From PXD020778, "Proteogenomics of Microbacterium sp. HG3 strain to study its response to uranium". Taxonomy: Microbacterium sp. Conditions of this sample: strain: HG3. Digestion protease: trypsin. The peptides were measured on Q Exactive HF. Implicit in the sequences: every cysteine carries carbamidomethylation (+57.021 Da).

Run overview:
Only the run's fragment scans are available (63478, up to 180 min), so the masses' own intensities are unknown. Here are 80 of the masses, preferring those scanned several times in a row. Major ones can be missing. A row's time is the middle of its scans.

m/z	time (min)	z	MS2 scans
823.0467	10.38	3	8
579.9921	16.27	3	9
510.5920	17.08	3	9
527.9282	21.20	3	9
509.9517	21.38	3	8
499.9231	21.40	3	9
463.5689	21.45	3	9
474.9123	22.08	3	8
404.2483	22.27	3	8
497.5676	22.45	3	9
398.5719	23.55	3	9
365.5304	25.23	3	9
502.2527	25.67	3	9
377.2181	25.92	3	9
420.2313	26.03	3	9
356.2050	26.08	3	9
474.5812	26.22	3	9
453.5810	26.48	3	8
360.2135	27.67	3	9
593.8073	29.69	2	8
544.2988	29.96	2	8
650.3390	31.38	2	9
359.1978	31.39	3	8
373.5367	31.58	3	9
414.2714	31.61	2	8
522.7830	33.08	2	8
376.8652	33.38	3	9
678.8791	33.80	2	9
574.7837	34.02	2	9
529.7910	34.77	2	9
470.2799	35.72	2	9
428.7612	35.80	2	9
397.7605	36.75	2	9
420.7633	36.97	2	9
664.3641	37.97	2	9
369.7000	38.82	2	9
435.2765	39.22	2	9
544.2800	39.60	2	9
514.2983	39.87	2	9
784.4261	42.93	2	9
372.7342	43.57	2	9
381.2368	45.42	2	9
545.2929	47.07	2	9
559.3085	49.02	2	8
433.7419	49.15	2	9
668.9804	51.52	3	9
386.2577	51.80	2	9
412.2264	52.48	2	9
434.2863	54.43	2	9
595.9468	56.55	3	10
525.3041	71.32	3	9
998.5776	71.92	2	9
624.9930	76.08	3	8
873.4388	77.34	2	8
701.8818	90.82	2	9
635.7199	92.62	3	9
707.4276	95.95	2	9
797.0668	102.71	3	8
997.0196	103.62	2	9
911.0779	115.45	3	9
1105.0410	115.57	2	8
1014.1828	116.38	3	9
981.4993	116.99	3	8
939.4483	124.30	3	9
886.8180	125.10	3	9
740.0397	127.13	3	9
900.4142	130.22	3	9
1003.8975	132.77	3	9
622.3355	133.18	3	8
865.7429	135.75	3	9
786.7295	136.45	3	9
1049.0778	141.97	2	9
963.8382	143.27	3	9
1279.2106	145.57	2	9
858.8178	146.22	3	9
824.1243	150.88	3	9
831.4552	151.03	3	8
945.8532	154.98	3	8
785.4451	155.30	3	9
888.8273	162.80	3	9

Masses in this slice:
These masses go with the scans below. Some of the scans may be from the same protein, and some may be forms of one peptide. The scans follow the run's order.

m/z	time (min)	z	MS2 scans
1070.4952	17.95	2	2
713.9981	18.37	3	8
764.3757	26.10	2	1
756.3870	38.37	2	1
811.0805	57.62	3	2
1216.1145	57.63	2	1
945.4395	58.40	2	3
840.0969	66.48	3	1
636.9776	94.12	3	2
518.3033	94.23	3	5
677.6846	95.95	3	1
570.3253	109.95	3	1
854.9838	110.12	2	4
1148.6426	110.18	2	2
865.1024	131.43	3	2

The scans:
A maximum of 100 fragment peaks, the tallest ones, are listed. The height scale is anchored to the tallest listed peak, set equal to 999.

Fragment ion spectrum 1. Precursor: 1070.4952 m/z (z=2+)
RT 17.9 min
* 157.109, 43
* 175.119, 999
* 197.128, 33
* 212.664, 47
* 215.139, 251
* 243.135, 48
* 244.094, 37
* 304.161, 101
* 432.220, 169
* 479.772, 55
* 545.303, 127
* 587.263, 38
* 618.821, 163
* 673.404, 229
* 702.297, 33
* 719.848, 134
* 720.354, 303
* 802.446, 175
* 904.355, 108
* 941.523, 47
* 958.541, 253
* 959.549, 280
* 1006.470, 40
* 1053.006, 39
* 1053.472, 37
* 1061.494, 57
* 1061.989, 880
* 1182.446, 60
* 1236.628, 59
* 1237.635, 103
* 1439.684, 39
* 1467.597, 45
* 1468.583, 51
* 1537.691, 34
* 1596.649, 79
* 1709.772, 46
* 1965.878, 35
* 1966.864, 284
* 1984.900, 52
Match: EIENTDSDYDREKLQER - very high, 99%
From: Chaperonin GroEL (groL, A0ACD4B3T3, Microbacterium maritypicum)
Labelled peaks:
y1-H2O: 157.109
y1: 175.119
a2: 215.139
b2: 243.135
internal EN: 244.094
y2: 304.161
y3: 432.220
y4: 545.303
b5: 587.263
y9++: 618.821
y5: 673.404
b6: 702.297
y11++: 719.848
y6: 802.446
b8: 904.355
y7-NH3: 941.523
y7: 958.541
y7 M+1: 959.549
prec-H2O++: 1061.494
prec-NH3++: 1061.989
b10: 1182.446
y9: 1236.628
b12: 1467.597
b16: 1965.878

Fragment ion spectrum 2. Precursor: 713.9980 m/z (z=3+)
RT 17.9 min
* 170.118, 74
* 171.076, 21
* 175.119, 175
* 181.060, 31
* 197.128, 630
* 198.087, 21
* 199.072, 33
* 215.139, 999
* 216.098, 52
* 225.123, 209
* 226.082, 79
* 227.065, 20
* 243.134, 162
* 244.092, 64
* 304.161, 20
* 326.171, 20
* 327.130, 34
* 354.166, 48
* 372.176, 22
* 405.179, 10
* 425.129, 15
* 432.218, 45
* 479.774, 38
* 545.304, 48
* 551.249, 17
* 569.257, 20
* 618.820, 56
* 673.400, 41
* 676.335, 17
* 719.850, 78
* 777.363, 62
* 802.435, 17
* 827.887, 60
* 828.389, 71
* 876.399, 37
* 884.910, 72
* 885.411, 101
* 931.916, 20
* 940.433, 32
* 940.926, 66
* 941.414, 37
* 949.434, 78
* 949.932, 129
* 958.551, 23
The same neutral mass as scan 1, at another charge and at about the same time. The peaks in common include scan 1's y2, y3, y4, y5, y6, y7, y9++ and y11++.
Match: EIENTDSDYDREKLQER - very high, 99%
From: Chaperonin GroEL (groL, A0ACD4B3T3, Microbacterium maritypicum)
Labelled peaks:
y1: 175.119
internal NT-H2O: 198.087
a2: 215.139
internal NT: 216.098
b2-H2O: 225.123
internal EN-H2O: 226.082
b2: 243.134
internal EN: 244.092
y2: 304.161
b3-H2O: 354.166
b3: 372.176
y3: 432.218
y7++: 479.774
y4: 545.304
b5-H2O: 569.257
y9++: 618.820
y5: 673.400
y10++: 676.335
y11++: 719.850
y12++: 777.363
y6: 802.435
y13++: 827.887
y13++ M+1: 828.389
y14-NH3++: 876.399
y14++: 884.910
y14++ M+1: 885.411
y15-H2O++: 940.433
y15++: 949.434
y15++ M+1: 949.932
y7: 958.551

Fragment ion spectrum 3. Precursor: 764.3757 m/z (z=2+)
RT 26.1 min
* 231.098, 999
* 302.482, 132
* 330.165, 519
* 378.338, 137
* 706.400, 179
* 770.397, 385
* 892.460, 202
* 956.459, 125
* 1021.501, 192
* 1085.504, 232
Match: TEVIEGEPM[Oxidation]TLHR - high, 90%
From: D-inositol 3-phosphate glycosyltransferase (F6W70_00955, A0AAD3X2S0, Microbacterium maritypicum)
Labelled peaks:
b2: 231.098
b3: 330.165
y6-CH4SO: 706.400
y6: 770.397
y8-CH4SO: 892.460
y8: 956.459
y9-CH4SO: 1021.501
y9: 1085.504

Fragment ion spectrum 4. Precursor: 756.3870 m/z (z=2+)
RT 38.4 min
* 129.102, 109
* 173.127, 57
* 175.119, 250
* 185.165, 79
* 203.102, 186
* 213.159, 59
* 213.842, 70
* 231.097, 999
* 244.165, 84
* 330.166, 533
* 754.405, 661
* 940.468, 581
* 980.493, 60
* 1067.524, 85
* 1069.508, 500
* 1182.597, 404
Against scan 3, this peptide measures about 15.98 Da lighter. Recurring here: that scan's b2 and b3. Moved by the same mass: scan 3's y6 to 754.405, y8 to 940.468, y9 to 1069.508.
Match: TEVIEGEPMTLHR - high, 90%
From: D-inositol 3-phosphate glycosyltransferase (F6W70_00955, A0AAD3X2S0, Microbacterium maritypicum)
Labelled peaks:
y1: 175.119
internal VI-CO: 185.165
a2: 203.102
internal VI: 213.159
b2: 231.097
b3: 330.166
y6: 754.405
y8: 940.468
y9: 1069.508
y10: 1182.597

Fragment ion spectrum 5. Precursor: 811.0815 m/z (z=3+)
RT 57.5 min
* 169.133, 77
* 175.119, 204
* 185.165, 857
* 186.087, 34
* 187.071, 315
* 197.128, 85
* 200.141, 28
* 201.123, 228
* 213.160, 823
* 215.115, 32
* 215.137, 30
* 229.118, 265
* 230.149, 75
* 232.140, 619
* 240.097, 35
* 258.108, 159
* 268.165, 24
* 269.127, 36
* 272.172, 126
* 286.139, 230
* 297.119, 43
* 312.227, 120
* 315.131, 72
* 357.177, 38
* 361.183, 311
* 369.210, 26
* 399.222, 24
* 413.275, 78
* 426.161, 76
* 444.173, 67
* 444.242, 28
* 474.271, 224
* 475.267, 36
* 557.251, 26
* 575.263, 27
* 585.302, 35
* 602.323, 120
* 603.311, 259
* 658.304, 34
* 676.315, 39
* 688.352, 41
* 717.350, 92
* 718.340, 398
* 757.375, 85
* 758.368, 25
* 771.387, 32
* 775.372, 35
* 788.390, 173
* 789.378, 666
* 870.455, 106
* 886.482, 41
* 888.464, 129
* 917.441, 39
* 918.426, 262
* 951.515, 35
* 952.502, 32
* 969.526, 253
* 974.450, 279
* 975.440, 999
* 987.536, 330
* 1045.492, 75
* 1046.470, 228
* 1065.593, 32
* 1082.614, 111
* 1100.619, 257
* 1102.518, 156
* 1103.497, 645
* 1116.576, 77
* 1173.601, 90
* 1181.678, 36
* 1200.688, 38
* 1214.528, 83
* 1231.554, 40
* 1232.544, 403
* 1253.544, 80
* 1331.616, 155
Match: VIVTKDETTIVEGAGEADQ[Deamidated]IEGR - high, 95%
From: Chaperonin GroEL (groL, A0ACD4B3T3, Microbacterium maritypicum)
Labelled peaks:
y1: 175.119
a2: 185.165
internal GAG: 186.087
internal EG: 187.071
internal TI-H2O: 197.128
internal VT: 201.123
b2: 213.160
y2-NH3: 215.115
internal TI: 215.137
internal VE: 229.118
internal TK: 230.149
y2: 232.140
internal EGA-H2O: 240.097
internal EGA: 258.108
internal VEG: 286.139
b3: 312.227
internal EGAG: 315.131
internal VEGA: 357.177
y3: 361.183
internal IVEG: 399.222
b4: 413.275
internal VTKD: 444.242
y4: 474.271
y5-H2O: 585.302
y5: 603.311
y6: 718.340
y7: 789.378
b8: 886.482
y8: 918.426
b9-H2O: 969.526
y9: 975.440
b9: 987.536
y10: 1046.470
b10-H2O: 1082.614
b10: 1100.619
y11: 1103.497
b11-H2O: 1181.678
y12-H2O: 1214.528
y12: 1232.544
y13: 1331.616

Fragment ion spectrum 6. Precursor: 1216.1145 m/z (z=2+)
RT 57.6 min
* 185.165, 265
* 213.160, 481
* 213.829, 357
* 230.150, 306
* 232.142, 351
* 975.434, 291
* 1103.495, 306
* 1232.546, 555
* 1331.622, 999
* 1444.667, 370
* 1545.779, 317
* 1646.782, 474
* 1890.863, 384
Same neutral mass as scan 5, in a different charge state and at about the same time. Shared peaks include scan 5's b2, y2, y9, y11, y12 and y13.
Match: VIVTKDETTIVEGAGEADQ[Deamidated]IEGR - moderate, 80%; alternatively other - very low, 20%
From: Chaperonin GroEL (groL, A0ACD4B3T3, Microbacterium maritypicum), if the peptide is right
Labelled peaks:
a2: 185.165
b2: 213.160
internal TK: 230.150
y2: 232.142
y9: 975.434
y11: 1103.495
y12: 1232.546
y13: 1331.622
y14: 1444.667
y16: 1646.782
y18: 1890.863

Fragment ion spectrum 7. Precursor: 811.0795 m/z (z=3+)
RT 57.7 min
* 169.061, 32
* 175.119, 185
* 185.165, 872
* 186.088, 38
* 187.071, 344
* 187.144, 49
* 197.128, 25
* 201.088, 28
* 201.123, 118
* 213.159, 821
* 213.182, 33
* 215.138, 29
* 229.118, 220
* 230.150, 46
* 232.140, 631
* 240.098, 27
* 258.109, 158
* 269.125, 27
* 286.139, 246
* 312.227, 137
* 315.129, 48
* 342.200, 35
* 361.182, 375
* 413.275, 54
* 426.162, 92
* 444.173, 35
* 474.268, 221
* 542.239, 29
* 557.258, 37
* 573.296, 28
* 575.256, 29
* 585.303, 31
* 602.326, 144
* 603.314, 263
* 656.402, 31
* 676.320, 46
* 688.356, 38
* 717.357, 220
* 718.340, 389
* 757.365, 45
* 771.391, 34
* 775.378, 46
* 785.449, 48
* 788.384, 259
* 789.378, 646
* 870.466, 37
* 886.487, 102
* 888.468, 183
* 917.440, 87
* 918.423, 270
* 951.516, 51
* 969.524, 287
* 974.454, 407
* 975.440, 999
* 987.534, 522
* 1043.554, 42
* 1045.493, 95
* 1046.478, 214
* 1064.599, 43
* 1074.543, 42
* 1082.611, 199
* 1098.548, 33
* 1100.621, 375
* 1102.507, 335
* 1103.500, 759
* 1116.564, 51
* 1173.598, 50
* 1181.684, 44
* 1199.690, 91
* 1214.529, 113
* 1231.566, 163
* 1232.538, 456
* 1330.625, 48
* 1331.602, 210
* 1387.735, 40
The same precursor as scan 5 and at about the same time. Recurring here: scan 5's y6, y7, y8, y9, y10, y11, y12 and y13.
Match: VIVTKDETTIVEGAGEADQ[Deamidated]IEGR - high, 90%
From: Chaperonin GroEL (groL, A0ACD4B3T3, Microbacterium maritypicum)
Labelled peaks:
internal EG-H2O: 169.061
y1: 175.119
a2: 185.165
internal GAG: 186.088
internal EG: 187.071
internal TI-CO: 187.144
internal TI-H2O: 197.128
internal EA: 201.088
internal VT: 201.123
b2: 213.159
internal TI: 215.138
internal VE: 229.118
internal TK: 230.150
y2: 232.140
internal EGA-H2O: 240.098
internal EGA: 258.109
internal VEG: 286.139
b3: 312.227
internal EGAG: 315.129
internal IVE: 342.200
y3: 361.182
b4: 413.275
y4: 474.268
y5-H2O: 585.303
y5: 603.314
b6: 656.402
y6: 718.340
b7: 785.449
y7: 789.378
b8: 886.487
y8: 918.423
b9-H2O: 969.524
y9: 975.440
b9: 987.534
y10: 1046.478
b10-H2O: 1082.611
b10: 1100.621
y11: 1103.500
b11-H2O: 1181.684
b11: 1199.690
y12-H2O: 1214.529
y12: 1232.538
y13: 1331.602

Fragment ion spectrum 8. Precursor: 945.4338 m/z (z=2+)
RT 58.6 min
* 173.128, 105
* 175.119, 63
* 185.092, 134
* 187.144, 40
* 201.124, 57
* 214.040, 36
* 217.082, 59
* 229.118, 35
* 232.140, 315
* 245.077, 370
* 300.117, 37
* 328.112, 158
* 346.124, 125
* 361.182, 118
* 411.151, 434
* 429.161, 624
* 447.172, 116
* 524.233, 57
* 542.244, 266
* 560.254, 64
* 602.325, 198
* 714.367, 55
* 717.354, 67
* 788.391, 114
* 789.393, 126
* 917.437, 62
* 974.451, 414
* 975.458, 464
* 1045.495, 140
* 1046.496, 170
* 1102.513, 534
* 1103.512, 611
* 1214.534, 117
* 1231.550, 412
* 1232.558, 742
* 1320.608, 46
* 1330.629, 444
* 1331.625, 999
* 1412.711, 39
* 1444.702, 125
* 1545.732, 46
Relative to scan 7, this peptide measures about 541.36 Da lighter. Recurring here: scan 7's y1, y2 and y3.
Match: DETTIVEGAGEADQIEGR - high, 90%
From: Chaperonin GroEL (groL, A0ACD4B3T3, Microbacterium maritypicum)
Labelled peaks:
y1: 175.119
internal VE-CO: 201.124
a2: 217.082
internal VE: 229.118
y2: 232.140
b2: 245.077
b3-H2O: 328.112
b3: 346.124
y3: 361.182
b4-H2O: 429.161
b4: 447.172
b5-H2O: 542.244
b5: 560.254
y5: 602.325
y6: 717.354
y7: 788.391
y8: 917.437
y9: 974.451
y9 M+1: 975.458
y10: 1045.495
y10 M+1: 1046.496
y11: 1102.513
y11 M+1: 1103.512
y12-NH3: 1214.534
y12: 1231.550
y13: 1330.629

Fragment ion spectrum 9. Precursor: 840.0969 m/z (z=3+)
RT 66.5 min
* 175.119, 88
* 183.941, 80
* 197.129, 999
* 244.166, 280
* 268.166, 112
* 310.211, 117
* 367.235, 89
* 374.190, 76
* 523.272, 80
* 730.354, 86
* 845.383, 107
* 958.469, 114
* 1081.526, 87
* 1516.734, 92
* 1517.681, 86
Match: GIPVIATNHVMAENILDHTTM[Oxidation]PK - high, 90%
From: D-inositol 3-phosphate glycosyltransferase (F6W70_00955, A0AAD3X2S0, Microbacterium maritypicum)
Labelled peaks:
y2: 244.166
b3: 268.166
internal IPV: 310.211
b4: 367.235
y6: 730.354
y7: 845.383
y8: 958.469

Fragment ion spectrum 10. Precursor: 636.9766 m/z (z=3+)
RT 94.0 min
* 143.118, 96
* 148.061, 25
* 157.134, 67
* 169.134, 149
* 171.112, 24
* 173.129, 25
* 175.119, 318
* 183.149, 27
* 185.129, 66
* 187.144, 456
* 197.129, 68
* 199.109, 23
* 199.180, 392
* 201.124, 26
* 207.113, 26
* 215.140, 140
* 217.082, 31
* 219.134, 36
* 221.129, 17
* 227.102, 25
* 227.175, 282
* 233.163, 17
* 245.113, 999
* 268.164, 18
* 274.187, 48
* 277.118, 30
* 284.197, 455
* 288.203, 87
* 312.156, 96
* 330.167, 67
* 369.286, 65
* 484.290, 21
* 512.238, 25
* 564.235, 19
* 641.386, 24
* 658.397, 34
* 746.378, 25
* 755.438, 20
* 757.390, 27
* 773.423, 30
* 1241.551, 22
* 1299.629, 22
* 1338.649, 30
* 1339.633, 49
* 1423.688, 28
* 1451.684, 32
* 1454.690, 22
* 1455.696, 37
Match: TLDTFEALYRDEPLPE - high, 90%
From: D-inositol 3-phosphate glycosyltransferase (F6W70_00955, A0AAD3X2S0, Microbacterium maritypicum)
Labelled peaks:
y1: 148.061
internal AL-CO: 157.134
internal AL: 185.129
a2: 187.144
b2-H2O: 197.129
b2: 215.140
internal DT: 217.082
y2-H2O: 227.102
y2: 245.113
internal FE: 277.118
b3-H2O: 312.156
b3: 330.167
b12: 1454.690
b12 M+1: 1455.696

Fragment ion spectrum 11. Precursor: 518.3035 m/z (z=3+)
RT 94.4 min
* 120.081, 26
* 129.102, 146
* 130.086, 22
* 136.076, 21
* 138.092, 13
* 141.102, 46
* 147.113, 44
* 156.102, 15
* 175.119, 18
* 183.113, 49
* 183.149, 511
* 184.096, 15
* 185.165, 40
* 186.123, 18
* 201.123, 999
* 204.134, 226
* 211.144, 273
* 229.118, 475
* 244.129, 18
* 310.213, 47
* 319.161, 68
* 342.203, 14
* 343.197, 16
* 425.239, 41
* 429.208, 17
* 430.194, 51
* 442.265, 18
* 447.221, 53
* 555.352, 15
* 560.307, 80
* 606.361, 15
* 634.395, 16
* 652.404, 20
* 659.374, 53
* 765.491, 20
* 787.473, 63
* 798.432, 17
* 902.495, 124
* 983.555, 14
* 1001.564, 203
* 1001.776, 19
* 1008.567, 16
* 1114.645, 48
Match: DLLPIVDKVIQDGK - very high, 99%
From: Chaperonin GroEL (groL, A0ACD4B3T3, Microbacterium maritypicum)
Labelled peaks:
y1-H2O: 129.102
y1-NH3: 130.086
y1: 147.113
internal LP-CO: 183.149
y2-H2O: 186.123
a2: 201.123
y2: 204.134
internal LP: 211.144
b2: 229.118
internal DK: 244.129
internal PIV: 310.213
y3: 319.161
b3: 342.203
internal VDK: 343.197
internal PIVD: 425.239
y4-H2O: 429.208
y4-NH3: 430.194
y12+++: 442.265
y4: 447.221
y5: 560.307
y11++: 606.361
internal PIVDKV: 652.404
y6: 659.374
y7: 787.473
y8: 902.495
y9-H2O: 983.555
y9: 1001.564
y10: 1114.645

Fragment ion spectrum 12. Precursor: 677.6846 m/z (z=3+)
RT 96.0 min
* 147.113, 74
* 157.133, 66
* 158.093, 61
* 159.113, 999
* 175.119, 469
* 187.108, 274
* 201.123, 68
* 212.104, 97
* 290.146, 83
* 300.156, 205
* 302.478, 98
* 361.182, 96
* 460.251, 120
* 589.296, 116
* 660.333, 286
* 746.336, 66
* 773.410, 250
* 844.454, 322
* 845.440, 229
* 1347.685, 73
Match: TGQTSAEAVAASLALAEVADR - high, 90%
Labelled peaks:
y1-NH3: 158.093
y1: 175.119
internal SL: 201.123
y2: 290.146
internal EAV: 300.156
y3: 361.182
y4: 460.251
y5: 589.296
y6: 660.333
b8: 746.336
y7: 773.410
y8: 844.454

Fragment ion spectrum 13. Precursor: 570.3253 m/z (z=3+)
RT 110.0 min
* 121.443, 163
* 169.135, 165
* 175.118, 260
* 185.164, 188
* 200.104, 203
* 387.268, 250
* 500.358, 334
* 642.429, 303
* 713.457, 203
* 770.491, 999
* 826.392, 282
Match: SGLGDEGPLIGAAALVLR - high, 85%; alternatively other - very low, 15%
From: ROK family protein (F6W70_01065, A0AAD3X4N7, Microbacterium maritypicum)
Labelled peaks:
y1: 175.118
internal GAA: 200.104
y3: 387.268
y4: 500.358
y6: 642.429
y7: 713.457
y8: 770.491
b9: 826.392

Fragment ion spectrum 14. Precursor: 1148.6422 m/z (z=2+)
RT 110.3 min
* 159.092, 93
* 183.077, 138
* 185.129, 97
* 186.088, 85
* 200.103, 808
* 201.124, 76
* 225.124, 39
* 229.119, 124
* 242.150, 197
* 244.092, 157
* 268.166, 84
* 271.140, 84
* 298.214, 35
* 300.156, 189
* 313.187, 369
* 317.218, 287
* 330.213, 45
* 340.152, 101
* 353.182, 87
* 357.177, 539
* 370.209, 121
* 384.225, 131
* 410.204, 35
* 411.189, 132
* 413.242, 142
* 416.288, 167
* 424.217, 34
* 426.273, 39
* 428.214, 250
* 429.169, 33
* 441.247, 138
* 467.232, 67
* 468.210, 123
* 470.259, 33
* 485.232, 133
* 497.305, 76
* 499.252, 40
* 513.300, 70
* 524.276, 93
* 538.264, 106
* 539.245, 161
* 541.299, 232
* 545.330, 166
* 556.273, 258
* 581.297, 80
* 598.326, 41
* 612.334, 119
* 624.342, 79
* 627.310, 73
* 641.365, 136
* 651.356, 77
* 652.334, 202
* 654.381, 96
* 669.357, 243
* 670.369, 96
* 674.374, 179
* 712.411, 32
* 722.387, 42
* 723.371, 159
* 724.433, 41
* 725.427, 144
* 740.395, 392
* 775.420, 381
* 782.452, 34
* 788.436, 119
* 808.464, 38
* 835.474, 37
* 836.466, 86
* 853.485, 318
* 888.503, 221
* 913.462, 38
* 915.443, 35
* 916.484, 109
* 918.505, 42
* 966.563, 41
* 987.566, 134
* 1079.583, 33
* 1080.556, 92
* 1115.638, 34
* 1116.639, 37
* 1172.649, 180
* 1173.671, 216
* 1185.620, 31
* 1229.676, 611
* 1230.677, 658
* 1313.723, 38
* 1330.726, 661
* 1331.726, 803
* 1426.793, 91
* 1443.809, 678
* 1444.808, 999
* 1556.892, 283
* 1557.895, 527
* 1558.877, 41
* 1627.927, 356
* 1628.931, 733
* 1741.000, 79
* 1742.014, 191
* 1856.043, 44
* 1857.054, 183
Match: AQLQDIAILTGGQVITEEVGLK - very high, 99%
From: Chaperonin GroEL (groL, A0ACD4B3T3, Microbacterium maritypicum)
Labelled peaks:
b2-NH3: 183.077
internal IA: 185.129
internal GQ: 186.088
b2: 200.103
internal DI-CO: 201.124
internal DI: 229.119
internal QL: 242.150
internal QD: 244.092
internal IAI: 298.214
internal DIA: 300.156
b3: 313.187
y3: 317.218
internal LQD: 357.177
internal QLQ: 370.209
internal DIAI: 413.242
y4: 416.288
b4-NH3: 424.217
internal QDIA: 428.214
b4: 441.247
internal LQDI: 470.259
internal QLQD: 485.232
b5-H2O: 538.264
b5-NH3: 539.245
y5: 545.330
b5: 556.273
a6: 641.365
b6-NH3: 652.334
b6: 669.357
y6: 674.374
b7-H2O: 722.387
b7-NH3: 723.371
b7: 740.395
y7: 775.420
b8-H2O: 835.474
b8: 853.485
y8: 888.503
b9: 966.563
y9: 987.566
y10: 1115.638
y10 M+1: 1116.639
y11: 1172.649
y12: 1229.676
y12 M+1: 1230.677
y13: 1330.726
y13 M+1: 1331.726
y14-NH3: 1426.793
y14: 1443.809
y14 M+1: 1444.808
y15: 1556.892
y15 M+1: 1557.895
y16: 1627.927
y17: 1741.000
y18: 1856.043

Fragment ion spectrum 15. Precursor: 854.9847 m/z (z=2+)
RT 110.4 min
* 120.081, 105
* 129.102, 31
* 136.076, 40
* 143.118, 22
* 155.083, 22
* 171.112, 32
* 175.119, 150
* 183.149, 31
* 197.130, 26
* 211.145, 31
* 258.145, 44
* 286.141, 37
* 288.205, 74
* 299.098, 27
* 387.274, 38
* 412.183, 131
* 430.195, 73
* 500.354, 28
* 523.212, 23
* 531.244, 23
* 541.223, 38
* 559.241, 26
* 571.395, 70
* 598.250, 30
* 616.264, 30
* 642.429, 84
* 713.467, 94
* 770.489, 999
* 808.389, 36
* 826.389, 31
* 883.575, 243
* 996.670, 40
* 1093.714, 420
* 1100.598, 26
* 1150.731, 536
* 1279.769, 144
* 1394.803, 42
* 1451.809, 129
Same neutral mass as scan 13, in a different charge state and at about the same time. The peaks in common include scan 13's b9, y1, y3, y4, y6, y7 and y8.
Match: SGLGDEGPLIGAAALVLR - high, 95%
From: ROK family protein (F6W70_01065, A0AAD3X4N7, Microbacterium maritypicum)
Labelled peaks:
internal GL-CO: 143.118
internal GP: 155.083
internal GL: 171.112
y1: 175.119
internal PL-CO: 183.149
internal PL: 211.145
b3: 258.145
internal LGD: 286.141
y2: 288.205
y3: 387.274
b5-H2O: 412.183
b5: 430.195
y4: 500.354
a6: 531.244
b6-H2O: 541.223
b6: 559.241
y5: 571.395
b7-H2O: 598.250
b7: 616.264
y6: 642.429
y7: 713.467
y8: 770.489
b9-H2O: 808.389
b9: 826.389
y9: 883.575
y10: 996.670
y11: 1093.714
y12: 1150.731
y13: 1279.769
y14: 1394.803
y15: 1451.809

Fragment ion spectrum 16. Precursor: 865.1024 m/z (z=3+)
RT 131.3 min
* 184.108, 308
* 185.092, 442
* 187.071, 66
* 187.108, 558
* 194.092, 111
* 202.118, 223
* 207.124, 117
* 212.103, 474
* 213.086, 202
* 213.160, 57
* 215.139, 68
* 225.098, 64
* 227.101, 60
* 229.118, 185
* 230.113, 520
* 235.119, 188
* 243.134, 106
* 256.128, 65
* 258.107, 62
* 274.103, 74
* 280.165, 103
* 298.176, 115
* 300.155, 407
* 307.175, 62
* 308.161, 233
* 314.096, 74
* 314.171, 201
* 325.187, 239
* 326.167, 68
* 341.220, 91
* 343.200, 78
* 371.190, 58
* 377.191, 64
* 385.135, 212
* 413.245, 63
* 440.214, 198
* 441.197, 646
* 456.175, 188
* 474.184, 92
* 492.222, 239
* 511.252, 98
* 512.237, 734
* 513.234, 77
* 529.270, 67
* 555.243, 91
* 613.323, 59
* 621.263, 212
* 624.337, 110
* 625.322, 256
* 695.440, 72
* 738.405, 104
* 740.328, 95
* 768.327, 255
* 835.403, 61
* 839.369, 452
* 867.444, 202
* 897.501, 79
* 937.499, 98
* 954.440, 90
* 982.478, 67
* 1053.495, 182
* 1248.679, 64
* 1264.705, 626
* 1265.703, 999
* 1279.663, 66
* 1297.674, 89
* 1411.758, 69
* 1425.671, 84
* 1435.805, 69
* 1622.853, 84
Match: QTIDALIEAVSHFTLPHAADEFAP - high, 90%
Labelled peaks:
internal DA: 187.071
y2: 187.108
a2: 202.118
internal PH-CO: 207.124
b2-H2O: 212.103
b2-NH3: 213.086
internal TI: 215.139
internal SH: 225.098
internal ID: 229.118
b2: 230.113
internal PH: 235.119
internal IE: 243.134
internal IDA: 300.155
internal IEA: 314.171
b3-H2O: 325.187
b3-NH3: 326.167
b3: 343.200
internal IDAL: 413.245
b4-H2O: 440.214
b4-NH3: 441.197
internal PHAAD: 492.222
b5-H2O: 511.252
b5-NH3: 512.237
b5: 529.270
internal PHAADE: 621.263
b6-H2O: 624.337
b6-NH3: 625.322
b7-NH3: 738.405
y8-H2O: 839.369
b8-NH3: 867.444
b17++: 937.499
y9: 954.440
b15-NH3: 1622.853

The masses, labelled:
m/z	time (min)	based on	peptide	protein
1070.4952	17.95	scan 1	EIENTDSDYDREKLQER	groL
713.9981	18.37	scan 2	EIENTDSDYDREKLQER	groL
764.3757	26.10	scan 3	TEVIEGEPM[Oxidation]TLHR	D-inositol 3-phosphate glycosyltransferase (A0AAD3X2S0)
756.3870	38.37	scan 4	TEVIEGEPMTLHR	D-inositol 3-phosphate glycosyltransferase (A0AAD3X2S0)
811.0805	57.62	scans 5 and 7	VIVTKDETTIVEGAGEADQ[Deamidated]IEGR	groL
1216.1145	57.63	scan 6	VIVTKDETTIVEGAGEADQ[Deamidated]IEGR (uncertain)	groL, if the peptide is right
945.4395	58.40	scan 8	DETTIVEGAGEADQIEGR	groL
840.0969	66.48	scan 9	GIPVIATNHVMAENILDHTTM[Oxidation]PK	D-inositol 3-phosphate glycosyltransferase (A0AAD3X2S0)
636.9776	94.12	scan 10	TLDTFEALYRDEPLPE	D-inositol 3-phosphate glycosyltransferase (A0AAD3X2S0)
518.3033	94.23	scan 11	DLLPIVDKVIQDGK	groL
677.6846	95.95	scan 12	TGQTSAEAVAASLALAEVADR	-
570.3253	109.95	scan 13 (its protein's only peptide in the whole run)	SGLGDEGPLIGAAALVLR	ROK family protein (A0AAD3X4N7) (rests on one peptide)
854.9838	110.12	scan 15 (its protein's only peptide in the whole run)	SGLGDEGPLIGAAALVLR	ROK family protein (A0AAD3X4N7) (rests on one peptide)
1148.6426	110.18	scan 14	AQLQDIAILTGGQVITEEVGLK	groL
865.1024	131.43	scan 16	QTIDALIEAVSHFTLPHAADEFAP	-

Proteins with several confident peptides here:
- Scans 1, 2, 5, 7, 8, 11 and 14: 5 peptides of Chaperonin GroEL (groL, A0ACD4B3T3, Microbacterium maritypicum). These scans cover residues 230-243, 285-306, 321-343 and 350-366 of its 539 residues. Scan 6 may belong here too.
- Scans 3, 4, 9 and 10: 3 peptides of D-inositol 3-phosphate glycosyltransferase (F6W70_00955, A0AAD3X2S0, Microbacterium maritypicum). These scans cover residues 75-87, 143-165 and 395-410 of its 410 residues.